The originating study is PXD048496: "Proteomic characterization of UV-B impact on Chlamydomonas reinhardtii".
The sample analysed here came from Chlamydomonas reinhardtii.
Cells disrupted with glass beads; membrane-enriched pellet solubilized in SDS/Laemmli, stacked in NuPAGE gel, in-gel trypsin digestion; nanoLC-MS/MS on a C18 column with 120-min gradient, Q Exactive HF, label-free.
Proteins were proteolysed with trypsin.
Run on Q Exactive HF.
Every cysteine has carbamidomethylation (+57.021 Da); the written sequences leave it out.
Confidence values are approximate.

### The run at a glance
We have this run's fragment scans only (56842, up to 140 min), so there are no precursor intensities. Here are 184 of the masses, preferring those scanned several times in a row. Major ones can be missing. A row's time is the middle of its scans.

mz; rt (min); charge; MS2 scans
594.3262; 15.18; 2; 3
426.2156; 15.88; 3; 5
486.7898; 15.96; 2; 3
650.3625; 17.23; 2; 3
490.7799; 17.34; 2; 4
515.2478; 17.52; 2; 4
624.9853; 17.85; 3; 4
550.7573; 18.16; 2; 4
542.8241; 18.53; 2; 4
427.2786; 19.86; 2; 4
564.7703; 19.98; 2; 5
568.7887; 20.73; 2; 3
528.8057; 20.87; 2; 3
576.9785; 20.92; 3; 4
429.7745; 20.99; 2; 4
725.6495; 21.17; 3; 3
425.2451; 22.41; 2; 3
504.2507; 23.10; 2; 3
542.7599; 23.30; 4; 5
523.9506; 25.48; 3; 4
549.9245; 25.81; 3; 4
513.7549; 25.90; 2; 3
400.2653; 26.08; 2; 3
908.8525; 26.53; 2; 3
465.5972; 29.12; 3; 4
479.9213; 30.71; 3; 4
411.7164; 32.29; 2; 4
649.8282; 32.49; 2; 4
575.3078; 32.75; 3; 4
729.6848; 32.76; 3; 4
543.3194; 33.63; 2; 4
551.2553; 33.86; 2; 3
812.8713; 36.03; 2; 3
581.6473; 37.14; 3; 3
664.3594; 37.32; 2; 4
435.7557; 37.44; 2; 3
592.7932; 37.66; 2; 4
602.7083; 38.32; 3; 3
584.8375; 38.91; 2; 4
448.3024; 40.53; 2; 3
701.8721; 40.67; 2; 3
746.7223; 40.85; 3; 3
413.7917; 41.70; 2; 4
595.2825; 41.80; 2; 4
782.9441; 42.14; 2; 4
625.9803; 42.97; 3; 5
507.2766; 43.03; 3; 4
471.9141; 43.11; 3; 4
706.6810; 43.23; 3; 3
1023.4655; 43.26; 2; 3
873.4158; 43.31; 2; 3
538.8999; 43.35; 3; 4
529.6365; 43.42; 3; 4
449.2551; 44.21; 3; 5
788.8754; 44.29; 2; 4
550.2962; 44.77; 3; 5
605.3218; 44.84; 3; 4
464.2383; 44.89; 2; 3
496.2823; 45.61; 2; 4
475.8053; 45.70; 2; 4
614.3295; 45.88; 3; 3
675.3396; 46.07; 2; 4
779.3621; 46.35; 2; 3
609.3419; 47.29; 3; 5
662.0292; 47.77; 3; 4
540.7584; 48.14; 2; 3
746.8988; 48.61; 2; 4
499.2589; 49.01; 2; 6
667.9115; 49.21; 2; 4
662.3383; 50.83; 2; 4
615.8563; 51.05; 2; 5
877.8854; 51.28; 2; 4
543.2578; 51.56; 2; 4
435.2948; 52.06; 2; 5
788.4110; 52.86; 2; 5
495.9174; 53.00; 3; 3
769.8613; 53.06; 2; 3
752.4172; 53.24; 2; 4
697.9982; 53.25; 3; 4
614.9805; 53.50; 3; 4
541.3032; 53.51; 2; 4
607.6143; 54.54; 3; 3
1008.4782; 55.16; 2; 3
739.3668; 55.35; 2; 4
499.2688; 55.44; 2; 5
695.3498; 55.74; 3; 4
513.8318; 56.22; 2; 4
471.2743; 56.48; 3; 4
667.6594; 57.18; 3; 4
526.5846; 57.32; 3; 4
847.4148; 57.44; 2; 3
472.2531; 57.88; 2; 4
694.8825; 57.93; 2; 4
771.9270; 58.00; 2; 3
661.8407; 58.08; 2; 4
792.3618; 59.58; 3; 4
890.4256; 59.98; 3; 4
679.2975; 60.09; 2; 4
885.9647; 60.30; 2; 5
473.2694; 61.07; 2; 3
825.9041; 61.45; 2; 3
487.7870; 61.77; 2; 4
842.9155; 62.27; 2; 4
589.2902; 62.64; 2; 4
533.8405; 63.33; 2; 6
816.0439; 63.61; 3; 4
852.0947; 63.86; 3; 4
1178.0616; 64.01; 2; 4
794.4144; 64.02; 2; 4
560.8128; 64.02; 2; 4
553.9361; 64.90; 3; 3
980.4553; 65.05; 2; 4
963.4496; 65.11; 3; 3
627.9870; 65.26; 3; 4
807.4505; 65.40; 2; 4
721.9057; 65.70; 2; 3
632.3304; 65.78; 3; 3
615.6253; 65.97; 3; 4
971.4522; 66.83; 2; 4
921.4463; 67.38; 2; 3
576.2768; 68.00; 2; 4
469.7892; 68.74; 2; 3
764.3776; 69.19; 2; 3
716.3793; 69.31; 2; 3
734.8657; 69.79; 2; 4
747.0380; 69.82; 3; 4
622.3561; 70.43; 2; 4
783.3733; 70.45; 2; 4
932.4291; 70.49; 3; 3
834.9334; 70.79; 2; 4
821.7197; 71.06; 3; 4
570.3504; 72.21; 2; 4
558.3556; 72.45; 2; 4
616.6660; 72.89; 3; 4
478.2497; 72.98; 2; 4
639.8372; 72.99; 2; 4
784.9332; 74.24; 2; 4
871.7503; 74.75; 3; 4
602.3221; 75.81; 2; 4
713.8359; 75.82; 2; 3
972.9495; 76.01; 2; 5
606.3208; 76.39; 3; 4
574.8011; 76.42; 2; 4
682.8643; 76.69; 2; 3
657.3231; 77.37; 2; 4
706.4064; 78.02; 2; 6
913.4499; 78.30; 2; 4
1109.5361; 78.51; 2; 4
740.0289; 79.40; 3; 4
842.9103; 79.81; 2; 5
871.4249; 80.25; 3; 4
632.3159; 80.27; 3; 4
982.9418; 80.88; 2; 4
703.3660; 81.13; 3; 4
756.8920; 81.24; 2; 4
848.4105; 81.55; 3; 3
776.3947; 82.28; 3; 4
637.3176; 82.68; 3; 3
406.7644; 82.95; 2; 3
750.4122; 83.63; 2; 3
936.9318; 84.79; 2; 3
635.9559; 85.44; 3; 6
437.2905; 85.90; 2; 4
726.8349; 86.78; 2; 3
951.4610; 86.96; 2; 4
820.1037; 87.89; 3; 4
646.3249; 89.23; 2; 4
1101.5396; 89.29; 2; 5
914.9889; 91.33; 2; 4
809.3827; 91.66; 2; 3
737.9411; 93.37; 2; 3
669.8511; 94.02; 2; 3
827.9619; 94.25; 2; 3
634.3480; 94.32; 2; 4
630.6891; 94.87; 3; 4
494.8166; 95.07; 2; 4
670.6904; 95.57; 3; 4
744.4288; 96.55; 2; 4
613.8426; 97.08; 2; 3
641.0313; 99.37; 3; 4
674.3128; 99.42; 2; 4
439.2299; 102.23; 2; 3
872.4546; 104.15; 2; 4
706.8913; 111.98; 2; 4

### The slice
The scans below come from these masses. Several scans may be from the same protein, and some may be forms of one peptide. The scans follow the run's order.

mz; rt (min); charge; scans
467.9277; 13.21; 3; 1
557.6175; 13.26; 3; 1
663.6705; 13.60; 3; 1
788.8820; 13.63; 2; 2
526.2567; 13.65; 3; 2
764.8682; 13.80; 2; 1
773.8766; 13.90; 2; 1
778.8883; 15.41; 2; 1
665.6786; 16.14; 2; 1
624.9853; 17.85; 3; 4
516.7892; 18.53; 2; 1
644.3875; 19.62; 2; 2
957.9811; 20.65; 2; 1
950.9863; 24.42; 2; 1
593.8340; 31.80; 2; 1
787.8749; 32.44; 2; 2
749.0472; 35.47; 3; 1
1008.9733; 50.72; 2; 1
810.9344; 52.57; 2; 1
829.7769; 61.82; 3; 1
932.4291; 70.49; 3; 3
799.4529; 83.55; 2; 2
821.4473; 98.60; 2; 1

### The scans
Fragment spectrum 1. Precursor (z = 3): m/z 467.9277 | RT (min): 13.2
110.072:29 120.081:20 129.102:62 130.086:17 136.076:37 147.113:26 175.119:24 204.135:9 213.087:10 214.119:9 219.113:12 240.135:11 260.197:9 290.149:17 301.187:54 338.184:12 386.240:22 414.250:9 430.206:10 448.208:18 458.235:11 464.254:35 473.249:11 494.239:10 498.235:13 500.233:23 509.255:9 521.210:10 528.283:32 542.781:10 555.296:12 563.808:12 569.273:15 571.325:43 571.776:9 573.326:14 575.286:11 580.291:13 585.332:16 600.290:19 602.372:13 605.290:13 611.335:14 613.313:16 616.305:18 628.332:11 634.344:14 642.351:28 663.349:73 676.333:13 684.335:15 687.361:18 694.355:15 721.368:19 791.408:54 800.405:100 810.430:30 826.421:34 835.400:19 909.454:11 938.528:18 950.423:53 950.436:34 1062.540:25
Putative IDs:
* KFAAAIHAQYPGK (99%)
Assigned peaks:
110.072 29 Imm-H
120.081 20 Imm-F
129.102 62 y1-H2O
130.086 17 y1-NH3
136.076 37 Imm-Y
147.113 26 y1
175.119 24 ?
204.135 9 y2
213.087 10 ?
214.119 9 internal AAA
219.113 12 ?
240.135 11 ?
260.197 9 ?
290.149 17 internal FAA
301.187 54 y3
338.184 12 ?
386.240 22 ?
414.250 9 ?
430.206 10 ?
448.208 18 ?
458.235 11 ?
464.254 35 y4
473.249 11 ?
494.239 10 ?
498.235 13 ?
500.233 23 ?
509.255 9 ?
521.210 10 ?
528.283 32 y10^2+
542.781 10 b10-NH3^2+
555.296 12 y11-NH3^2+
563.808 12 y11^2+
569.273 15 ?
571.325 43 ?
571.776 9 ?
573.326 14 ?
575.286 11 y5-NH3
580.291 13 ?
585.332 16 b6-NH3
600.290 19 ?
602.372 13 b6
605.290 13 ?
611.335 14 ?
613.313 16 ?
616.305 18 ?
628.332 11 b12^2+
634.344 14 ?
642.351 28 ?
663.349 73 y6
676.333 13 ?
684.335 15 ?
687.361 18 ?
694.355 15 ?
721.368 19 ?
791.408 54 ?
800.405 100 y7
810.430 30 ?
826.421 34 ?
835.400 19 ?
909.454 11 ?
938.528 18 b9
950.423 53 ?
950.436 34 ?
1062.540 25 ?

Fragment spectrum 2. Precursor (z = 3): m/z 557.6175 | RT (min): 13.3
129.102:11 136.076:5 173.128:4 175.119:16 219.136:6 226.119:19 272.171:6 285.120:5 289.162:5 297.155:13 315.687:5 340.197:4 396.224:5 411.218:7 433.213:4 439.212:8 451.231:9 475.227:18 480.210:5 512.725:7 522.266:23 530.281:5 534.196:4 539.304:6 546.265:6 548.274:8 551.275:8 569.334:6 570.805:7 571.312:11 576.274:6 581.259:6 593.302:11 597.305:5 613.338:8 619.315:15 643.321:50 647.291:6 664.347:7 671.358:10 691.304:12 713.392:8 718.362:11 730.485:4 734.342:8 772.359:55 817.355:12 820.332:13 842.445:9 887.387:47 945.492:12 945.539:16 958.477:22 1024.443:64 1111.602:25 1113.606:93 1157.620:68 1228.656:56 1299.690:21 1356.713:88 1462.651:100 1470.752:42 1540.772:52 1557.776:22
Putative IDs:
* [+42.0106]-ASNGAAPDRWSNVKR (99%)
Assigned peaks:
129.102 11 ?
136.076 5 ?
173.128 4 ?
175.119 16 y1
219.136 6 ?
226.119 19 ?
272.171 6 ?
285.120 5 ?
289.162 5 ?
297.155 13 internal GAAP
315.687 5 ?
340.197 4 ?
396.224 5 ?
411.218 7 ?
433.213 4 ?
439.212 8 ?
451.231 9 ?
475.227 18 ?
480.210 5 ?
512.725 7 ?
522.266 23 ?
530.281 5 ?
534.196 4 ?
539.304 6 ?
546.265 6 ?
548.274 8 ?
551.275 8 ?
569.334 6 ?
570.805 7 y9-NH3^2+
571.312 11 ?
576.274 6 ?
581.259 6 ?
593.302 11 ?
597.305 5 ?
613.338 8 ?
619.315 15 ?
643.321 50 ?
647.291 6 ?
664.347 7 ?
671.358 10 ?
691.304 12 ?
713.392 8 ?
718.362 11 ?
730.485 4 ?
734.342 8 ?
772.359 55 ?
817.355 12 ?
820.332 13 ?
842.445 9 ?
887.387 47 ?
945.492 12 ?
945.539 16 y7
958.477 22 ?
1024.443 64 ?
1111.602 25 ?
1113.606 93 ?
1157.620 68 y9
1228.656 56 y10
1299.690 21 y11
1356.713 88 y12
1462.651 100 ?
1470.752 42 y13
1540.772 52 y14-NH3
1557.776 22 y14

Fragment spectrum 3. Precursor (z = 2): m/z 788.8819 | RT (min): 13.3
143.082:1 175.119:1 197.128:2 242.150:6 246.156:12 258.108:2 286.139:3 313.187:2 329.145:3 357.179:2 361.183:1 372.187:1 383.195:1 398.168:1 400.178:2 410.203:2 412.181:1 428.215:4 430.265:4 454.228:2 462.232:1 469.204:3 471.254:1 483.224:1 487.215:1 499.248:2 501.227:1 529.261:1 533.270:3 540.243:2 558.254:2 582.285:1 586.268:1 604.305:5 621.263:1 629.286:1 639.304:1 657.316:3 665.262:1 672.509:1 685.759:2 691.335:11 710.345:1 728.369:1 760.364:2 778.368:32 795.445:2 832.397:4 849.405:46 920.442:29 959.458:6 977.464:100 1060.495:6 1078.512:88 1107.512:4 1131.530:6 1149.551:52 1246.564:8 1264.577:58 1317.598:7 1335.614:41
Putative IDs:
* AAVADATGAASSAATDAR (99%)
Assigned peaks:
143.082 1 b2
175.119 1 y1
197.128 2 ?
242.150 6 b3
246.156 12 y2
258.108 2 internal ADA
286.139 3 internal VAD
313.187 2 b4
329.145 3 ?
357.179 2 internal AVAD
361.183 1 y3
372.187 1 ?
383.195 1 ?
398.168 1 ?
400.178 2 ?
410.203 2 b5-H2O
412.181 1 ?
428.215 4 b5
430.265 4 ?
454.228 2 ?
462.232 1 y4
469.204 3 ?
471.254 1 a6
483.224 1 ?
487.215 1 ?
499.248 2 b6
501.227 1 ?
529.261 1 ?
533.270 3 y5
540.243 2 ?
558.254 2 ?
582.285 1 b7-H2O
586.268 1 ?
604.305 5 y6
621.263 1 ?
629.286 1 ?
639.304 1 b8-H2O
657.316 3 b8
665.262 1 ?
672.509 1 ?
685.759 2 ?
691.335 11 y7
710.345 1 b9-H2O
728.369 1 ?
760.364 2 y8-H2O
778.368 32 y8
795.445 2 ?
832.397 4 ?
849.405 46 y9
920.442 29 y10
959.458 6 y11-H2O
977.464 100 y11
1060.495 6 y12-H2O
1078.512 88 y12
1107.512 4 ?
1131.530 6 y13-H2O
1149.551 52 y13
1246.564 8 y14-H2O
1264.577 58 y14
1317.598 7 y15-H2O
1335.614 41 y15

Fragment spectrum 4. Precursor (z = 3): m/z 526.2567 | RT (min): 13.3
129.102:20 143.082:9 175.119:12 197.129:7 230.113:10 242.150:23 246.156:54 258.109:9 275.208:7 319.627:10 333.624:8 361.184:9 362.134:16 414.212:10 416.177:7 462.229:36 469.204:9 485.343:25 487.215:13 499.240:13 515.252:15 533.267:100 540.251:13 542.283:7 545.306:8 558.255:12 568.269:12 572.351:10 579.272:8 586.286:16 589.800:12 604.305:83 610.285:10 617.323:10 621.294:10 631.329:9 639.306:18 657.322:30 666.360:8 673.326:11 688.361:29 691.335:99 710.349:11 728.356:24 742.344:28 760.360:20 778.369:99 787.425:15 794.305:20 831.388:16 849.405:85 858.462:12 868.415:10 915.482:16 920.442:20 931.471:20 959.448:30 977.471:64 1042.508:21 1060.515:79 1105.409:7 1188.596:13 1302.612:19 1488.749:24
Same neutral mass as scan 3, in a different charge state and at about the same time. Recurring here: that scan's y4, y5, y6, y7, y8, y9, y10 and y11.
Putative IDs:
* AAVADATGAASSAATDAR (99%)
Assigned peaks:
129.102 20 ?
143.082 9 b2
175.119 12 y1
197.129 7 ?
230.113 10 internal ATG
242.150 23 b3
246.156 54 y2
258.109 9 internal ADA
275.208 7 ?
319.627 10 ?
333.624 8 ?
361.184 9 y3
362.134 16 ?
414.212 10 ?
416.177 7 ?
462.229 36 y4
469.204 9 ?
485.343 25 ?
487.215 13 ?
499.240 13 ?
515.252 15 y5-H2O
533.267 100 y5
540.251 13 ?
542.283 7 ?
545.306 8 ?
558.255 12 ?
568.269 12 ?
572.351 10 ?
579.272 8 ?
586.286 16 ?
589.800 12 ?
604.305 83 y6
610.285 10 ?
617.323 10 ?
621.294 10 ?
631.329 9 ?
639.306 18 b8-H2O
657.322 30 b8
666.360 8 ?
673.326 11 y7-H2O
688.361 29 ?
691.335 99 y7
710.349 11 b9-H2O
728.356 24 b9
742.344 28 ?
760.360 20 y8-H2O
778.369 99 y8
787.425 15 ?
794.305 20 ?
831.388 16 y9-H2O
849.405 85 y9
858.462 12 ?
868.415 10 b11-H2O
915.482 16 ?
920.442 20 y10
931.471 20 ?
959.448 30 y11-H2O
977.471 64 y11
1042.508 21 ?
1060.515 79 ?
1105.409 7 ?
1188.596 13 ?
1302.612 19 ?
1488.749 24 ?

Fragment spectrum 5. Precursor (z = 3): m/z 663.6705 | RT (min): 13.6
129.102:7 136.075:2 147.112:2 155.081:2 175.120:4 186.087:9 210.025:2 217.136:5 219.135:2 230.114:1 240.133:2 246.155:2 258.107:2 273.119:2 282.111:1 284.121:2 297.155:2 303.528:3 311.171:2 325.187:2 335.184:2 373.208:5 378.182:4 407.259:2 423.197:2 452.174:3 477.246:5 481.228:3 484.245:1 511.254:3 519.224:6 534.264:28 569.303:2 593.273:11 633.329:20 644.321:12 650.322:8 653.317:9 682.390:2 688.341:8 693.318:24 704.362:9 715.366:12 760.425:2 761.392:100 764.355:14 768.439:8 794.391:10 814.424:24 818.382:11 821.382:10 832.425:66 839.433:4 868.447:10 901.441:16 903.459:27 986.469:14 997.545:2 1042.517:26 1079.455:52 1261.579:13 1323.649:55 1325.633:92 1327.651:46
Putative IDs:
* AKESVEAVSGQAAGAVNSSAR (99%)
Assigned peaks:
129.102 7 ?
136.075 2 ?
147.112 2 ?
155.081 2 ?
175.120 4 y1
186.087 9 internal GQ
210.025 2 ?
217.136 5 ?
219.135 2 ?
230.114 1 ?
240.133 2 ?
246.155 2 y2
258.107 2 ?
273.119 2 internal SGQ
282.111 1 ?
284.121 2 ?
297.155 2 ?
303.528 3 ?
311.171 2 b3-H2O
325.187 2 ?
335.184 2 ?
373.208 5 ?
378.182 4 ?
407.259 2 ?
423.197 2 ?
452.174 3 ?
477.246 5 ?
481.228 3 ?
484.245 1 ?
511.254 3 ?
519.224 6 ?
534.264 28 y5
569.303 2 ?
593.273 11 ?
633.329 20 y6
644.321 12 b6
650.322 8 ?
653.317 9 ?
682.390 2 ?
688.341 8 ?
693.318 24 ?
704.362 9 y7
715.366 12 b7
760.425 2 ?
761.392 100 y8
764.355 14 ?
768.439 8 ?
794.391 10 ?
814.424 24 b8
818.382 11 ?
821.382 10 ?
832.425 66 y9
839.433 4 ?
868.447 10 ?
901.441 16 ?
903.459 27 y10
986.469 14 ?
997.545 2 ?
1042.517 26 ?
1079.455 52 ?
1261.579 13 ?
1323.649 55 ?
1325.633 92 ?
1327.651 46 y15-H2O

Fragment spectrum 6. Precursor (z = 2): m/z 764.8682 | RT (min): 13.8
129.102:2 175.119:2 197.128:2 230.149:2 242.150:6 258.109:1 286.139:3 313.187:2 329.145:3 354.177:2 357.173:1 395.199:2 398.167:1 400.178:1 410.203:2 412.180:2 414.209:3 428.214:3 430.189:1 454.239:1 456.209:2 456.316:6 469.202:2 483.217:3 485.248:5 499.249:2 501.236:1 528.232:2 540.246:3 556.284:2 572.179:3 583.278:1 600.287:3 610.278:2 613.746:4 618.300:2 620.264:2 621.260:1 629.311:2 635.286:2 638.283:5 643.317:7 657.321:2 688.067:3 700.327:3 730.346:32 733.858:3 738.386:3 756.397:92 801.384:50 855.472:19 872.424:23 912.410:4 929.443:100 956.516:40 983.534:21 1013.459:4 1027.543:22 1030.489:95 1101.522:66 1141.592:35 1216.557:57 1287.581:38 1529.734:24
Putative IDs:
* AAVADATGAASSAAAD[-18.0106]AR (85%)
Assigned peaks:
129.102 2 ?
175.119 2 y1
197.128 2 ?
230.149 2 ?
242.150 6 b3
258.109 1 internal ADA
286.139 3 internal VAD
313.187 2 b4
329.145 3 ?
354.177 2 ?
357.173 1 ?
395.199 2 ?
398.167 1 ?
400.178 1 ?
410.203 2 b5-H2O
412.180 2 ?
414.209 3 y4
428.214 3 b5
430.189 1 ?
454.239 1 ?
456.209 2 ?
456.316 6 ?
469.202 2 ?
483.217 3 ?
485.248 5 y5
499.249 2 b6
501.236 1 ?
528.232 2 ?
540.246 3 ?
556.284 2 y6
572.179 3 ?
583.278 1 ?
600.287 3 ?
610.278 2 ?
613.746 4 ?
618.300 2 ?
620.264 2 ?
621.260 1 ?
629.311 2 ?
635.286 2 ?
638.283 5 ?
643.317 7 y7
657.321 2 b8
688.067 3 ?
700.327 3 ?
730.346 32 y8
733.858 3 ?
738.386 3 ?
756.397 92 ?
801.384 50 y9
855.472 19 ?
872.424 23 y10
912.410 4 y11-NH3
929.443 100 y11
956.516 40 ?
983.534 21 ?
1013.459 4 y12-NH3
1027.543 22 ?
1030.489 95 y12
1101.522 66 y13
1141.592 35 ?
1216.557 57 y14
1287.581 38 y15
1529.734 24 ?

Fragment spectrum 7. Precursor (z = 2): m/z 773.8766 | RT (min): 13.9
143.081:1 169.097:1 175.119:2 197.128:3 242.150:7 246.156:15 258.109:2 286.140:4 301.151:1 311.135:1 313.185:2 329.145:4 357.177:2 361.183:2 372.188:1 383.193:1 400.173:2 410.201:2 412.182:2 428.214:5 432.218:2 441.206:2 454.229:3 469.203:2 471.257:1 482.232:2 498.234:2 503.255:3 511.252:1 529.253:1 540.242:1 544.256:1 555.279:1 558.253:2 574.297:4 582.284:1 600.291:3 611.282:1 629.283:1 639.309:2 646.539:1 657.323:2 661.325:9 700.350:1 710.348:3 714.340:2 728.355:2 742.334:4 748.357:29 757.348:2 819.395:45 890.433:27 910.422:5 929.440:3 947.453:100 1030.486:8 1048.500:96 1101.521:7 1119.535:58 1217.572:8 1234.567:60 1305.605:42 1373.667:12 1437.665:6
Compared with scan 6, the neutral mass is about 18.02 Da heavier. Shared peaks include that scan's b3, b4, b5, b8 and y1. Moved by the same mass: that scan's y4 to 432.218, y5 to 503.255, y6 to 574.297, y7 to 661.325, y8 to 748.357.
Putative IDs:
* AAVADATGAASSAAADAR (99%)
Assigned peaks:
143.081 1 b2
169.097 1 ?
175.119 2 y1
197.128 3 ?
242.150 7 b3
246.156 15 y2
258.109 2 internal ADA
286.140 4 internal VAD
301.151 1 internal ATGA
311.135 1 ?
313.185 2 b4
329.145 4 internal AAAD
357.177 2 internal AVAD
361.183 2 y3
372.188 1 ?
383.193 1 ?
400.173 2 ?
410.201 2 y9^2+
412.182 2 ?
428.214 5 b5
432.218 2 y4
441.206 2 ?
454.229 3 ?
469.203 2 ?
471.257 1 ?
482.232 2 ?
498.234 2 ?
503.255 3 y5
511.252 1 ?
529.253 1 ?
540.242 1 ?
544.256 1 ?
555.279 1 ?
558.253 2 ?
574.297 4 y6
582.284 1 b7-H2O
600.291 3 ?
611.282 1 ?
629.283 1 ?
639.309 2 b8-H2O
646.539 1 ?
657.323 2 b8
661.325 9 y7
700.350 1 ?
710.348 3 b9-H2O
714.340 2 ?
728.355 2 b9
742.334 4 ?
748.357 29 y8
757.348 2 ?
819.395 45 y9
890.433 27 y10
910.422 5 ?
929.440 3 y11-H2O
947.453 100 y11
1030.486 8 y12-H2O
1048.500 96 y12
1101.521 7 y13-H2O
1119.535 58 y13
1217.572 8 ?
1234.567 60 y14
1305.605 42 y15
1373.667 12 ?
1437.665 6 ?

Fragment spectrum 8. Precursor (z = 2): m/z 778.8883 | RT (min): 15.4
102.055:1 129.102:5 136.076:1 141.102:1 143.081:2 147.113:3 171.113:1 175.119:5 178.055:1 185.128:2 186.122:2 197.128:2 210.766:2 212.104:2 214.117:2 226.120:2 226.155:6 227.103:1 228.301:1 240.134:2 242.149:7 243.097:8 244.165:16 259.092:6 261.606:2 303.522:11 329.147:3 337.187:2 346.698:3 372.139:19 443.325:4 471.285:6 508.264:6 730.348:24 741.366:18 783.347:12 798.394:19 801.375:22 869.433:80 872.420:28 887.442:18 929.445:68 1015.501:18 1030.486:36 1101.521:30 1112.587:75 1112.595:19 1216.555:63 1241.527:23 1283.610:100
Putative IDs:
* AAVVDATGAASSAAAD[-18.0106]AR (55%)
* AAVVDATGAASS[-18.0106]AAADAR (15%)
* AAVVDATGAAS[-18.0106]SAAADAR (15%)
Localization is not certain.
Assigned peaks for the first candidate:
102.055 1 ?
129.102 5 ?
136.076 1 ?
141.102 1 ?
143.081 2 b2
147.113 3 ?
171.113 1 ?
175.119 5 y1
178.055 1 ?
185.128 2 ?
186.122 2 ?
197.128 2 ?
210.766 2 ?
212.104 2 ?
214.117 2 internal AAA
226.120 2 ?
226.155 6 ?
227.103 1 ?
228.301 1 ?
240.134 2 ?
242.149 7 b3
243.097 8 ?
244.165 16 ?
259.092 6 ?
261.606 2 ?
303.522 11 ?
329.147 3 ?
337.187 2 ?
346.698 3 ?
372.139 19 ?
443.325 4 ?
471.285 6 ?
508.264 6 ?
730.348 24 y8
741.366 18 ?
783.347 12 ?
798.394 19 ?
801.375 22 y9
869.433 80 ?
872.420 28 y10
887.442 18 ?
929.445 68 y11
1015.501 18 ?
1030.486 36 y12
1101.521 30 y13
1112.587 75 ?
1112.595 19 ?
1216.555 63 y14
1241.527 23 ?
1283.610 100 ?

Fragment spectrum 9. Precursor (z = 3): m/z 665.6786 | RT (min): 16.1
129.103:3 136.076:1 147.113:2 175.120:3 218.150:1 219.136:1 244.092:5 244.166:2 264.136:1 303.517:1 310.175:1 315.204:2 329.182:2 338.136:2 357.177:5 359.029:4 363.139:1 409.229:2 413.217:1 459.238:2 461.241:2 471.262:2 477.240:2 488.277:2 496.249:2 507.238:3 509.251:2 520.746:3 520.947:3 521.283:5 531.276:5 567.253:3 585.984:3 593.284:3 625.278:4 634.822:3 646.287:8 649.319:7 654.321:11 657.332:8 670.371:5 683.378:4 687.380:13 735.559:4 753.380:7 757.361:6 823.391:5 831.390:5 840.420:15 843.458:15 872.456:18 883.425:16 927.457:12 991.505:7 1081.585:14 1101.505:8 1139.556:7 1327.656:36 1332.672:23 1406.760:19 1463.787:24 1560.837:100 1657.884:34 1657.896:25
Putative IDs:
* AGGVPPAHRPGASGPAYGTFK (30%)
Assigned peaks:
129.103 3 y1-H2O
136.076 1 Imm-Y
147.113 2 y1
175.120 3 ?
218.150 1 ?
219.136 1 ?
244.092 5 ?
244.166 2 ?
264.136 1 ?
303.517 1 ?
310.175 1 ?
315.204 2 ?
329.182 2 ?
338.136 2 ?
357.177 5 ?
359.029 4 ?
363.139 1 ?
409.229 2 ?
413.217 1 ?
459.238 2 ?
461.241 2 ?
471.262 2 ?
477.240 2 ?
488.277 2 ?
496.249 2 ?
507.238 3 ?
509.251 2 ?
520.746 3 ?
520.947 3 ?
521.283 5 ?
531.276 5 ?
567.253 3 ?
585.984 3 ?
593.284 3 ?
625.278 4 ?
634.822 3 ?
646.287 8 ?
649.319 7 ?
654.321 11 ?
657.332 8 ?
670.371 5 ?
683.378 4 ?
687.380 13 ?
735.559 4 ?
753.380 7 ?
757.361 6 ?
823.391 5 y8-NH3
831.390 5 ?
840.420 15 y8
843.458 15 b9
872.456 18 ?
883.425 16 ?
927.457 12 y9
991.505 7 ?
1081.585 14 ?
1101.505 8 ?
1139.556 7 ?
1327.656 36 ?
1332.672 23 ?
1406.760 19 ?
1463.787 24 ?
1560.837 100 ?
1657.884 34 ?
1657.896 25 ?

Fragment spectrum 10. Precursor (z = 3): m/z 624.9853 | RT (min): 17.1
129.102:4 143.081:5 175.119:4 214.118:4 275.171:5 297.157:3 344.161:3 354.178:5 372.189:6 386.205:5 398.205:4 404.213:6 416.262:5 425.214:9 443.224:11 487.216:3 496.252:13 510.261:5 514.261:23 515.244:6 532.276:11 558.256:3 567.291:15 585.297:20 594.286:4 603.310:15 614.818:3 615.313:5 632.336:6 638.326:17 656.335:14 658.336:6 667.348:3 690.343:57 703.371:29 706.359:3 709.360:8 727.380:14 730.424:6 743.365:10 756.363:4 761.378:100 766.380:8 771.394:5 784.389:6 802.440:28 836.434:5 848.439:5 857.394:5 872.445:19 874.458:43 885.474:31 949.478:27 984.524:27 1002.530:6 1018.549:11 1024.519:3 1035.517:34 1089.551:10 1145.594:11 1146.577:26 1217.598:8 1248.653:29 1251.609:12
Putative IDs:
* AAATGAAAAAGSQLASAQEAGK (99%)
Assigned peaks:
129.102 4 y1-H2O
143.081 5 b2
175.119 4 ?
214.118 4 b3
275.171 5 y3
297.157 3 b4-H2O
344.161 3 ?
354.178 5 b5-H2O
372.189 6 b5
386.205 5 y4-H2O
398.205 4 ?
404.213 6 y4
416.262 5 ?
425.214 9 b6-H2O
443.224 11 b6
487.216 3 ?
496.252 13 b7-H2O
510.261 5 ?
514.261 23 b7
515.244 6 y5-NH3
532.276 11 y5
558.256 3 ?
567.291 15 b8-H2O
585.297 20 b8
594.286 4 ?
603.310 15 y6
614.818 3 ?
615.313 5 ?
632.336 6 ?
638.326 17 b9-H2O
656.335 14 b9
658.336 6 ?
667.348 3 ?
690.343 57 y7
703.371 29 ?
706.359 3 ?
709.360 8 b10-H2O
727.380 14 b10
730.424 6 ?
743.365 10 y8-H2O
756.363 4 ?
761.378 100 y8
766.380 8 b11-H2O
771.394 5 ?
784.389 6 b11
802.440 28 ?
836.434 5 ?
848.439 5 ?
857.394 5 ?
872.445 19 ?
874.458 43 y9
885.474 31 ?
949.478 27 ?
984.524 27 y10-H2O
1002.530 6 y10
1018.549 11 ?
1024.519 3 ?
1035.517 34 ?
1089.551 10 y11
1145.594 11 ?
1146.577 26 y12
1217.598 8 y13
1248.653 29 ?
1251.609 12 ?
Probably co-isolated: TPVM[+15.9949]VATDVAAR, charge 2, m/z 623.83; its peaks: 175.119: y1, 416.262: y4, 615.313: b6, 632.336: y6, 703.371: y7, 802.440: y8, 949.478: y9, 1145.594: y11

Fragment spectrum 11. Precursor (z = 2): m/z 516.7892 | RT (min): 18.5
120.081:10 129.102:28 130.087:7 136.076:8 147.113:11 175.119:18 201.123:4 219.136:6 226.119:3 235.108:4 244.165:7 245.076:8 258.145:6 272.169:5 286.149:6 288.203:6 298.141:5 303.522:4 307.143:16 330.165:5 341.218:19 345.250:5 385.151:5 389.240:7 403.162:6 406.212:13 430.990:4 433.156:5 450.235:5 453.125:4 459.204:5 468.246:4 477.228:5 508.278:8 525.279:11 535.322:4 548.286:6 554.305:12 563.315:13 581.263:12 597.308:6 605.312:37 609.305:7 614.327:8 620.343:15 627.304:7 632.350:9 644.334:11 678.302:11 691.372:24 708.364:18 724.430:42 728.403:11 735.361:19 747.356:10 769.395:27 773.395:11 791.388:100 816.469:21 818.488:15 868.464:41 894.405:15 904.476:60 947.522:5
Putative IDs:
* KLWSELEK (99%)
Assigned peaks:
120.081 10 ?
129.102 28 y1-H2O
130.087 7 y1-NH3
136.076 8 ?
147.113 11 y1
175.119 18 ?
201.123 4 ?
219.136 6 ?
226.119 3 ?
235.108 4 ?
244.165 7 ?
245.076 8 ?
258.145 6 y2-H2O
272.169 5 ?
286.149 6 ?
288.203 6 ?
298.141 5 ?
303.522 4 ?
307.143 16 ?
330.165 5 internal SEL
341.218 19 ?
345.250 5 ?
385.151 5 internal WSE-H2O
389.240 7 y3
403.162 6 internal WSE
406.212 13 ?
430.990 4 ?
433.156 5 ?
450.235 5 ?
453.125 4 ?
459.204 5 internal SELE
468.246 4 ?
477.228 5 ?
508.278 8 precursor-NH3^2+
525.279 11 ?
535.322 4 ?
548.286 6 ?
554.305 12 ?
563.315 13 ?
581.263 12 ?
597.308 6 ?
605.312 37 y5
609.305 7 ?
614.327 8 ?
620.343 15 ?
627.304 7 b5-NH3
632.350 9 ?
644.334 11 b5
678.302 11 ?
691.372 24 ?
708.364 18 ?
724.430 42 ?
728.403 11 ?
735.361 19 ?
747.356 10 ?
769.395 27 ?
773.395 11 ?
791.388 100 y6
816.469 21 ?
818.488 15 ?
868.464 41 b7-H2O
894.405 15 ?
904.476 60 y7
947.522 5 ?

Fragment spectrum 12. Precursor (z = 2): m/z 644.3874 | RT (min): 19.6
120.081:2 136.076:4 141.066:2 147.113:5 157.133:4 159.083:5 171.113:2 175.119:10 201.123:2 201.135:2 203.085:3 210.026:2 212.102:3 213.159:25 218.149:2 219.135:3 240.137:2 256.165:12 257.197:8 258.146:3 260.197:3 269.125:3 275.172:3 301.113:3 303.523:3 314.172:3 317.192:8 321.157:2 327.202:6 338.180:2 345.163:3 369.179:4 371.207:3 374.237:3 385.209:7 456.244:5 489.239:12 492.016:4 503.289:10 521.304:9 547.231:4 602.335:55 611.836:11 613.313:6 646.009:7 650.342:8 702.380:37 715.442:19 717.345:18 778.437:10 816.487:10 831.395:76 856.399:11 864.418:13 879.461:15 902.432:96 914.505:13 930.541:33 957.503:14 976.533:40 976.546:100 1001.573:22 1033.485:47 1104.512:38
Putative IDs:
* VLVPTKEFVQK (99%)
Assigned peaks:
120.081 2 Imm-F
136.076 4 ?
141.066 2 ?
147.113 5 y1
157.133 4 ?
159.083 5 ?
171.113 2 ?
175.119 10 ?
201.123 2 ?
201.135 2 ?
203.085 3 ?
210.026 2 ?
212.102 3 ?
213.159 25 b2
218.149 2 ?
219.135 3 ?
240.137 2 ?
256.165 12 ?
257.197 8 ?
258.146 3 y2-NH3
260.197 3 ?
269.125 3 ?
275.172 3 y2
301.113 3 ?
303.523 3 ?
314.172 3 ?
317.192 8 ?
321.157 2 ?
327.202 6 ?
338.180 2 ?
345.163 3 ?
369.179 4 ?
371.207 3 ?
374.237 3 y3
385.209 7 ?
456.244 5 ?
489.239 12 ?
492.016 4 ?
503.289 10 ?
521.304 9 y4
547.231 4 ?
602.335 55 ?
611.836 11 ?
613.313 6 ?
646.009 7 ?
650.342 8 y5
702.380 37 ?
715.442 19 ?
717.345 18 ?
778.437 10 y6
816.487 10 ?
831.395 76 ?
856.399 11 ?
864.418 13 ?
879.461 15 ?
902.432 96 ?
914.505 13 ?
930.541 33 ?
957.503 14 ?
976.533 40 ?
976.546 100 y8
1001.573 22 ?
1033.485 47 ?
1104.512 38 ?
Probably co-isolated: LAAMANDIGDAAR, charge 2, m/z 644.82; its peaks: 175.119: y1, 256.165: b3, 317.192: y3, 489.239: y5, 717.345: y7, 831.395: y8, 902.432: y9, 1104.512: y11

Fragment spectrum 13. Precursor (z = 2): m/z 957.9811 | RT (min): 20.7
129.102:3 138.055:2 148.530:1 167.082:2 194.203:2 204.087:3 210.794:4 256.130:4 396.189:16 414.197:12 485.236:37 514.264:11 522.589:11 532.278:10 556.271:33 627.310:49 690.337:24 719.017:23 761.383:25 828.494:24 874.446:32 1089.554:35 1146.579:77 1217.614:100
Against scan 10, the neutral mass is about 42.01 Da heavier. The peaks in common include that scan's y5, y7, y8, y11, y12 and y13. Shifted by that mass: scan 10's b3 to 256.130, b5 to 414.197, b6 to 485.236, b7 to 556.271, b8 to 627.310.
Putative IDs:
* [+42.0106]-AAATGAAAAAGSQLASAQEAGK (90%)
Assigned peaks:
129.102 3 y1-H2O
138.055 2 ?
148.530 1 ?
167.082 2 b2-H2O
194.203 2 ?
204.087 3 ?
210.794 4 ?
256.130 4 b3
396.189 16 b5-H2O
414.197 12 b5
485.236 37 b6
514.264 11 y5-H2O
522.589 11 ?
532.278 10 y5
556.271 33 b7
627.310 49 b8
690.337 24 y7
719.017 23 ?
761.383 25 y8
828.494 24 ?
874.446 32 ?
1089.554 35 y11
1146.579 77 y12
1217.614 100 y13

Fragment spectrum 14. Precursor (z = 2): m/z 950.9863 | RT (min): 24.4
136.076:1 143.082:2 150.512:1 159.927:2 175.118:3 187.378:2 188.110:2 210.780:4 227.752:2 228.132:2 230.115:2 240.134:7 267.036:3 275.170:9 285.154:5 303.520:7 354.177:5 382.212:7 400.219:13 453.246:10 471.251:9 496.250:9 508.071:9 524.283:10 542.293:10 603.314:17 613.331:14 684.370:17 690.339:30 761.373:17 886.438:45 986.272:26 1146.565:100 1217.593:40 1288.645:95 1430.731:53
Putative IDs:
* AAATGVAAAAGSQLASAQEAGK (90%)
Assigned peaks:
136.076 1 ?
143.082 2 b2
150.512 1 ?
159.927 2 ?
175.118 3 ?
187.378 2 ?
188.110 2 ?
210.780 4 ?
227.752 2 ?
228.132 2 internal GVA
230.115 2 ?
240.134 7 ?
267.036 3 ?
275.170 9 y3
285.154 5 internal AAAA
303.520 7 ?
354.177 5 b5-H2O
382.212 7 ?
400.219 13 internal SQLA
453.246 10 b6-H2O
471.251 9 b6
496.250 9 ?
508.071 9 ?
524.283 10 b7-H2O
542.293 10 b7
603.314 17 y6
613.331 14 b8
684.370 17 b9
690.339 30 y7
761.373 17 y8
886.438 45 ?
986.272 26 ?
1146.565 100 y12
1217.593 40 y13
1288.645 95 y14
1430.731 53 y16

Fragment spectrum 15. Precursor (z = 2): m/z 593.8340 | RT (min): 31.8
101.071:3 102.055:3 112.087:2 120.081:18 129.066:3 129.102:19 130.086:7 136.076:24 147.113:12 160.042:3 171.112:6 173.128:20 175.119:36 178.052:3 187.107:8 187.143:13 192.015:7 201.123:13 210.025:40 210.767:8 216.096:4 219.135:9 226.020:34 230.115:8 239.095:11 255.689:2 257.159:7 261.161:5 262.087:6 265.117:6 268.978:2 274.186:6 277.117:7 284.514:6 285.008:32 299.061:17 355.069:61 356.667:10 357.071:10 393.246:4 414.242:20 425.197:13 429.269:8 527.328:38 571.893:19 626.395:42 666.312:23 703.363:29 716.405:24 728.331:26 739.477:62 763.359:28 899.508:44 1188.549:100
Putative IDs:
* SVTCLVLAPAR (99%)
Assigned peaks:
101.071 3 ?
102.055 3 ?
112.087 2 Imm-R-NH3
120.081 18 ?
129.066 3 ?
129.102 19 ?
130.086 7 ?
136.076 24 ?
147.113 12 ?
160.042 3 ?
171.112 6 ?
173.128 20 ?
175.119 36 y1
178.052 3 ?
187.107 8 b2
187.143 13 ?
192.015 7 ?
201.123 13 ?
210.025 40 ?
210.767 8 ?
216.096 4 ?
219.135 9 ?
226.020 34 ?
230.115 8 ?
239.095 11 ?
255.689 2 ?
257.159 7 ?
261.161 5 ?
262.087 6 ?
265.117 6 ?
268.978 2 ?
274.186 6 ?
277.117 7 ?
284.514 6 ?
285.008 32 ?
299.061 17 ?
355.069 61 ?
356.667 10 ?
357.071 10 ?
393.246 4 ?
414.242 20 y4
425.197 13 ?
429.269 8 ?
527.328 38 y5
571.893 19 ?
626.395 42 y6
666.312 23 ?
703.363 29 ?
716.405 24 ?
728.331 26 ?
739.477 62 y7
763.359 28 ?
899.508 44 y8
1188.549 100 ?

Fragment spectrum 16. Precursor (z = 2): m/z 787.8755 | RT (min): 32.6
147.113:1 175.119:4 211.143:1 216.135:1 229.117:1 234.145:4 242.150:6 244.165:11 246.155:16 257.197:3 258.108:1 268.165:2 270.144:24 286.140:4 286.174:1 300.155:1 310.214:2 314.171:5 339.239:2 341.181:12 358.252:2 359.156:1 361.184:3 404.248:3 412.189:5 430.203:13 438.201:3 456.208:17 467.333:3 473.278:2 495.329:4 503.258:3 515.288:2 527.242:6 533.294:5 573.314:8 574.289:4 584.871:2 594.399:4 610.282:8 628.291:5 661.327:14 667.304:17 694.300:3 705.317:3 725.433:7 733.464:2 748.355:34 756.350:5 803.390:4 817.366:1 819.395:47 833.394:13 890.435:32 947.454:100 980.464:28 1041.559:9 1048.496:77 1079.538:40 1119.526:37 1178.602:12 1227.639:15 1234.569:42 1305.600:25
Against scan 7, this peptide measures about 28.00 Da heavier. Recurring here: that scan's y8, y9, y10, y11, y12, y13, y14 and y15. Shifted by that mass: scan 7's b3 to 270.144, b4 to 341.181, b5 to 456.208, b9 to 756.350.
Putative IDs:
* [+27.9949]-AAVADATGAASSAAADAR (70%)
Assigned peaks:
147.113 1 ?
175.119 4 y1
211.143 1 ?
216.135 1 ?
229.117 1 ?
234.145 4 ?
242.150 6 a3
244.165 11 ?
246.155 16 y2
257.197 3 ?
258.108 1 internal ADA
268.165 2 ?
270.144 24 b3
286.140 4 internal VAD
286.174 1 ?
300.155 1 ?
310.214 2 ?
314.171 5 ?
339.239 2 ?
341.181 12 b4
358.252 2 ?
359.156 1 internal ADAT
361.184 3 y3
404.248 3 ?
412.189 5 ?
430.203 13 ?
438.201 3 b5-H2O
456.208 17 b5
467.333 3 ?
473.278 2 ?
495.329 4 ?
503.258 3 y5
515.288 2 ?
527.242 6 b6
533.294 5 ?
573.314 8 ?
574.289 4 y6
584.871 2 ?
594.399 4 ?
610.282 8 b7-H2O
628.291 5 b7
661.327 14 y7
667.304 17 b8-H2O
694.300 3 ?
705.317 3 ?
725.433 7 ?
733.464 2 ?
748.355 34 y8
756.350 5 b9
803.390 4 ?
817.366 1 ?
819.395 47 y9
833.394 13 ?
890.435 32 y10
947.454 100 y11
980.464 28 ?
1041.559 9 ?
1048.496 77 y12
1079.538 40 ?
1119.526 37 y13
1178.602 12 ?
1227.639 15 ?
1234.569 42 y14
1305.600 25 y15

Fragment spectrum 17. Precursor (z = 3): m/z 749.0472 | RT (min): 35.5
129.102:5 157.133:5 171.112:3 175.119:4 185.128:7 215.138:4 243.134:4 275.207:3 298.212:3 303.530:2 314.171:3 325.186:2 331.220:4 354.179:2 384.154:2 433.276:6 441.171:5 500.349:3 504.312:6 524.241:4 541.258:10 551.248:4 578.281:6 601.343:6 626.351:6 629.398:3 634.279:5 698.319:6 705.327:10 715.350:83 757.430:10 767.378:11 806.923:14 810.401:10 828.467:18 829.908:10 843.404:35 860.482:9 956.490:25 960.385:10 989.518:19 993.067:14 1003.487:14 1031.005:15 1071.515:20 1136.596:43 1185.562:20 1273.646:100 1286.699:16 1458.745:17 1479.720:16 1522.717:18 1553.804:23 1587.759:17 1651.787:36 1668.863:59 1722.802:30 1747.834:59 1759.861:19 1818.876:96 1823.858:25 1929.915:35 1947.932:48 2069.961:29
Putative IDs:
* ALIEAGASCVHFEDQLASAKK (99%)
Assigned peaks:
129.102 5 y1-H2O
157.133 5 a2
171.112 3 ?
175.119 4 ?
185.128 7 b2
215.138 4 internal IE-CO
243.134 4 internal IE
275.207 3 y2
298.212 3 b3
303.530 2 ?
314.171 3 internal IEA
325.186 2 ?
331.220 4 ?
354.179 2 ?
384.154 2 ?
433.276 6 y4
441.171 5 ?
500.349 3 ?
504.312 6 y5
524.241 4 ?
541.258 10 ?
551.248 4 ?
578.281 6 ?
601.343 6 ?
626.351 6 b7
629.398 3 ?
634.279 5 ?
698.319 6 ?
705.327 10 ?
715.350 83 ?
757.430 10 ?
767.378 11 ?
806.923 14 ?
810.401 10 y14^2+
828.467 18 ?
829.908 10 ?
843.404 35 ?
860.482 9 y8
956.490 25 ?
960.385 10 ?
989.518 19 y9
993.067 14 ?
1003.487 14 ?
1031.005 15 y19^2+
1071.515 20 ?
1136.596 43 y10
1185.562 20 ?
1273.646 100 y11
1286.699 16 ?
1458.745 17 ?
1479.720 16 ?
1522.717 18 ?
1553.804 23 ?
1587.759 17 ?
1651.787 36 ?
1668.863 59 ?
1722.802 30 ?
1747.834 59 y16
1759.861 19 ?
1818.876 96 y17
1823.858 25 ?
1929.915 35 y18-H2O
1947.932 48 y18
2069.961 29 ?

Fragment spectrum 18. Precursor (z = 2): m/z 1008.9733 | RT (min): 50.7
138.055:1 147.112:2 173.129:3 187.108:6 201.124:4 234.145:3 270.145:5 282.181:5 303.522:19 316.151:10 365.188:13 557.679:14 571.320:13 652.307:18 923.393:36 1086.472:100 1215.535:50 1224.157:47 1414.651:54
Putative IDs:
* VSLDTSSIQYESDNLMSK (90%)
Assigned peaks:
138.055 1 ?
147.112 2 y1
173.129 3 internal SL-CO
187.108 6 b2
201.124 4 internal SL
234.145 3 y2
270.145 5 ?
282.181 5 b3-H2O
303.522 19 ?
316.151 10 internal SLD
365.188 13 y3
557.679 14 ?
571.320 13 ?
652.307 18 ?
923.393 36 ?
1086.472 100 y9
1215.535 50 ?
1224.157 47 ?
1414.651 54 y12

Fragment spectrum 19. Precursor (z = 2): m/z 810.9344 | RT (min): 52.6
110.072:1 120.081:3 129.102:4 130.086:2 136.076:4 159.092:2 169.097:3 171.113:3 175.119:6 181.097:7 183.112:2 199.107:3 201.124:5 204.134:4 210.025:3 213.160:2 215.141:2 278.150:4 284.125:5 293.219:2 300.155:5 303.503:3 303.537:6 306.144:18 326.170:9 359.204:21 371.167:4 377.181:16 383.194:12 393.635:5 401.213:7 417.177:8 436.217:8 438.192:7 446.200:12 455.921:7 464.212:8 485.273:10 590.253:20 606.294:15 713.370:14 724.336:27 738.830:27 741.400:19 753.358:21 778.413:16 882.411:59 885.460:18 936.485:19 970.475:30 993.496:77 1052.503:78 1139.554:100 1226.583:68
Putative IDs:
* LTLSNVGLVYSDPSR (40%)
Assigned peaks:
110.072 1 ?
120.081 3 ?
129.102 4 ?
130.086 2 ?
136.076 4 Imm-Y
159.092 2 ?
169.097 3 ?
171.113 3 ?
175.119 6 y1
181.097 7 ?
183.112 2 ?
199.107 3 ?
201.124 5 ?
204.134 4 ?
210.025 3 ?
213.160 2 ?
215.141 2 b2
278.150 4 ?
284.125 5 ?
293.219 2 ?
300.155 5 ?
303.503 3 ?
303.537 6 ?
306.144 18 ?
326.170 9 ?
359.204 21 y3
371.167 4 ?
377.181 16 ?
383.194 12 ?
393.635 5 ?
401.213 7 ?
417.177 8 ?
436.217 8 ?
438.192 7 ?
446.200 12 ?
455.921 7 ?
464.212 8 ?
485.273 10 ?
590.253 20 ?
606.294 15 ?
713.370 14 ?
724.336 27 y6
738.830 27 ?
741.400 19 ?
753.358 21 ?
778.413 16 ?
882.411 59 ?
885.460 18 ?
936.485 19 y8
970.475 30 ?
993.496 77 y9
1052.503 78 ?
1139.554 100 ?
1226.583 68 ?

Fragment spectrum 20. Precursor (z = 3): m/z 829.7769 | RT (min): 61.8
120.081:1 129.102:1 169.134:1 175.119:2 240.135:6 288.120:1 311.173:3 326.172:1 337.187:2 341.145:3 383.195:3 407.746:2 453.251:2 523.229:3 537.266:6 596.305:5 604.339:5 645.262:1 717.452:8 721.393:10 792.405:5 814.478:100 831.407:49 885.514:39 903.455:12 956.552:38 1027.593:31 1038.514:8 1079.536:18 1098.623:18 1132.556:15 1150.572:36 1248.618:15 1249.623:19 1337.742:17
Putative IDs:
* EASAPVPVADAAAPAAAAAAPLSLTQR (90%)
Assigned peaks:
120.081 1 ?
129.102 1 ?
169.134 1 ?
175.119 2 y1
240.135 6 internal AAP
288.120 1 b3
311.173 3 internal AAAP
326.172 1 ?
337.187 2 ?
341.145 3 b4-H2O
383.195 3 internal PVAD
407.746 2 y7^2+
453.251 2 ?
523.229 3 ?
537.266 6 b6-H2O
596.305 5 ?
604.339 5 y5
645.262 1 ?
717.452 8 ?
721.393 10 ?
792.405 5 ?
814.478 100 y7
831.407 49 ?
885.514 39 y8
903.455 12 ?
956.552 38 y9
1027.593 31 y10
1038.514 8 ?
1079.536 18 b12
1098.623 18 y11
1132.556 15 b13-H2O
1150.572 36 b13
1248.618 15 ?
1249.623 19 ?
1337.742 17 y14

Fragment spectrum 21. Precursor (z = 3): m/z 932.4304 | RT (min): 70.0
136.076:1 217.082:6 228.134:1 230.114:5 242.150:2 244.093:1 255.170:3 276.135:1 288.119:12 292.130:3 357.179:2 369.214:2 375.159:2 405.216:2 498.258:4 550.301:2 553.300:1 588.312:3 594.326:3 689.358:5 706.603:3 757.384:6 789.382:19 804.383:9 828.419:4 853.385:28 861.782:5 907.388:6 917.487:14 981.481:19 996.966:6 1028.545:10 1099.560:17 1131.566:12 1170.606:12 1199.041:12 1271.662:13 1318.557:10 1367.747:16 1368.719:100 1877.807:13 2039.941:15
Putative IDs:
* TDALGAYLLTSDADEYDKPFM[+15.9949]TGER (90%)
Assigned peaks:
136.076 1 Imm-Y
217.082 6 b2
228.134 1 ?
230.114 5 ?
242.150 2 internal ALG
244.093 1 ?
255.170 3 ?
276.135 1 ?
288.119 12 b3
292.130 3 internal GAY
357.179 2 internal DALG
369.214 2 ?
375.159 2 ?
405.216 2 internal LGAY
498.258 4 ?
550.301 2 ?
553.300 1 ?
588.312 3 ?
594.326 3 ?
689.358 5 ?
706.603 3 ?
757.384 6 ?
789.382 19 ?
804.383 9 ?
828.419 4 ?
853.385 28 y7
861.782 5 ?
907.388 6 ?
917.487 14 y8-CH4SO
981.481 19 y8
996.966 6 ?
1028.545 10 ?
1099.560 17 ?
1131.566 12 ?
1170.606 12 ?
1199.041 12 ?
1271.662 13 ?
1318.557 10 ?
1367.747 16 ?
1368.719 100 ?
1877.807 13 ?
2039.941 15 b19

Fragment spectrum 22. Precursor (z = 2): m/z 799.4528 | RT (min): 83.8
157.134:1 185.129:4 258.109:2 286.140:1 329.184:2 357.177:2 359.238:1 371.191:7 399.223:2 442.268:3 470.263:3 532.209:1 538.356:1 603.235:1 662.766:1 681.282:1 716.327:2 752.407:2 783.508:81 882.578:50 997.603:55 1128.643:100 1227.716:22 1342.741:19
Putative IDs:
* LAADVMDVPTLIIAR (99%)
Assigned peaks:
157.134 1 a2
185.129 4 b2
258.109 2 internal AAD
286.140 1 internal ADV
329.184 2 ?
357.177 2 internal AADV
359.238 1 y3
371.191 7 b4
399.223 2 ?
442.268 3 a5
470.263 3 b5
532.209 1 ?
538.356 1 internal PTLII
603.235 1 ?
662.766 1 ?
681.282 1 ?
716.327 2 b7
752.407 2 ?
783.508 81 y7
882.578 50 y8
997.603 55 y9
1128.643 100 y10
1227.716 22 y11
1342.741 19 y12

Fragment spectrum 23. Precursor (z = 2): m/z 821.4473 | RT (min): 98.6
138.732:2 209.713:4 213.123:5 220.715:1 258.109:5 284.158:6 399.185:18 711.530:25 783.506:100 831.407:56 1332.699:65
Putative IDs:
* [+27.9949]-LAADVM[+15.9949]DVPTLIIAR (40%)
Assigned peaks:
138.732 2 ?
209.713 4 ?
213.123 5 b2
220.715 1 ?
258.109 5 internal AAD
284.158 6 b3
399.185 18 b4
711.530 25 ?
783.506 100 y7
831.407 56 ?
1332.699 65 ?

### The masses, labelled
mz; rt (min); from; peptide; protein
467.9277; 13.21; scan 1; KFAAAIHAQYPGK; isocitrate lyase (A8J244)
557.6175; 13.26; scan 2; [+42.0106]-ASNGAAPDRWSNVKR; isocitrate lyase (A8J244)
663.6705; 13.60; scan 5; AKESVEAVSGQAAGAVNSSAR; Uncharacterized protein (A0A2K3DMT2)
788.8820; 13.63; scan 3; AAVADATGAASSAATDAR; Uncharacterized protein (A0A2K3DMT2)
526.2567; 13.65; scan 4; AAVADATGAASSAATDAR; Uncharacterized protein (A0A2K3DMT2)
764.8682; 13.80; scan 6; AAVADATGAASSAAAD[-18.0106]AR; Uncharacterized protein (A0A2K3DMT2)
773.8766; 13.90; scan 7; AAVADATGAASSAAADAR; Uncharacterized protein (A0A2K3DMT2)
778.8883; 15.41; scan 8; AAVVDATGAASSAAAD[-18.0106]AR (site uncertain); Uncharacterized protein (A0A2K3DMT2)
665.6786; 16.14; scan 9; AGGVPPAHRPGASGPAYGTFK (only a guess); -
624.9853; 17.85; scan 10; AAATGAAAAAGSQLASAQEAGK; Uncharacterized protein (A0A2K3DMT2)
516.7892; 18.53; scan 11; KLWSELEK; formate C-acetyltransferase (A0A2K3E7P1)
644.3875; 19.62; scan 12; VLVPTKEFVQK; isocitrate lyase (A8J244)
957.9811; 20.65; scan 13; [+42.0106]-AAATGAAAAAGSQLASAQEAGK; Uncharacterized protein (A0A2K3DMT2)
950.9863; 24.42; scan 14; AAATGVAAAAGSQLASAQEAGK; Uncharacterized protein (A0A2K3DMT2)
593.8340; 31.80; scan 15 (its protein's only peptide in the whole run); SVTCLVLAPAR; WD repeat-containing protein 54 beta-propeller domain-containing protein (A0A2K3DM07) (rests on one peptide)
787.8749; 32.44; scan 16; [+27.9949]-AAVADATGAASSAAADAR (uncertain); Uncharacterized protein (A0A2K3DMT2), if the peptide is right
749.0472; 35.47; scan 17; ALIEAGASCVHFEDQLASAKK; isocitrate lyase (A8J244)
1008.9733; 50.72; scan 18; VSLDTSSIQYESDNLMSK; formate C-acetyltransferase (A0A2K3E7P1)
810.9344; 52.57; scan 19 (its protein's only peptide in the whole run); LTLSNVGLVYSDPSR (only a guess); Alpha-2-macroglobulin domain-containing protein (A0A2K3CVV5), if the peptide is right (rests on one peptide)
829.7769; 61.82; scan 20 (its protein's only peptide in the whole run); EASAPVPVADAAAPAAAAAAPLSLTQR; Uncharacterized protein (A0A2K3CQZ2) (rests on one peptide)
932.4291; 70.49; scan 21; TDALGAYLLTSDADEYDKPFM[+15.9949]TGER; isocitrate lyase (A8J244)
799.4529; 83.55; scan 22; LAADVMDVPTLIIAR; isocitrate lyase (A8J244)
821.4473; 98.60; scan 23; [+27.9949]-LAADVM[+15.9949]DVPTLIIAR (only a guess); isocitrate lyase (A8J244), if the peptide is right

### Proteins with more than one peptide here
- Scans 1, 2, 12, 17, 21 and 22: 6 peptides of isocitrate lyase (CHLRE_06g282800v5, A8J244). These scans cover residues 2-16, 157-177, 185-195, 201-240 and 283-295 of its 417 residues. Scan 23 may belong here too.
- Scans 3, 4, 5, 6, 7, 8, 10, 13 and 14: 6 peptides of Uncharacterized protein (CHLRE_06g263250v5, A0A2K3DMT2). These scans cover residues 55-75, 156-177, 258-275, 378-395, 418-435 and 1516-1537 of its 3721 residues. Scan 16 may belong here too.
- Scans 11 and 18: 2 peptides of formate C-acetyltransferase (CHLRE_01g044800v5, A0A2K3E7P1). These scans cover residues 131-138 and 464-481 of its 830 residues.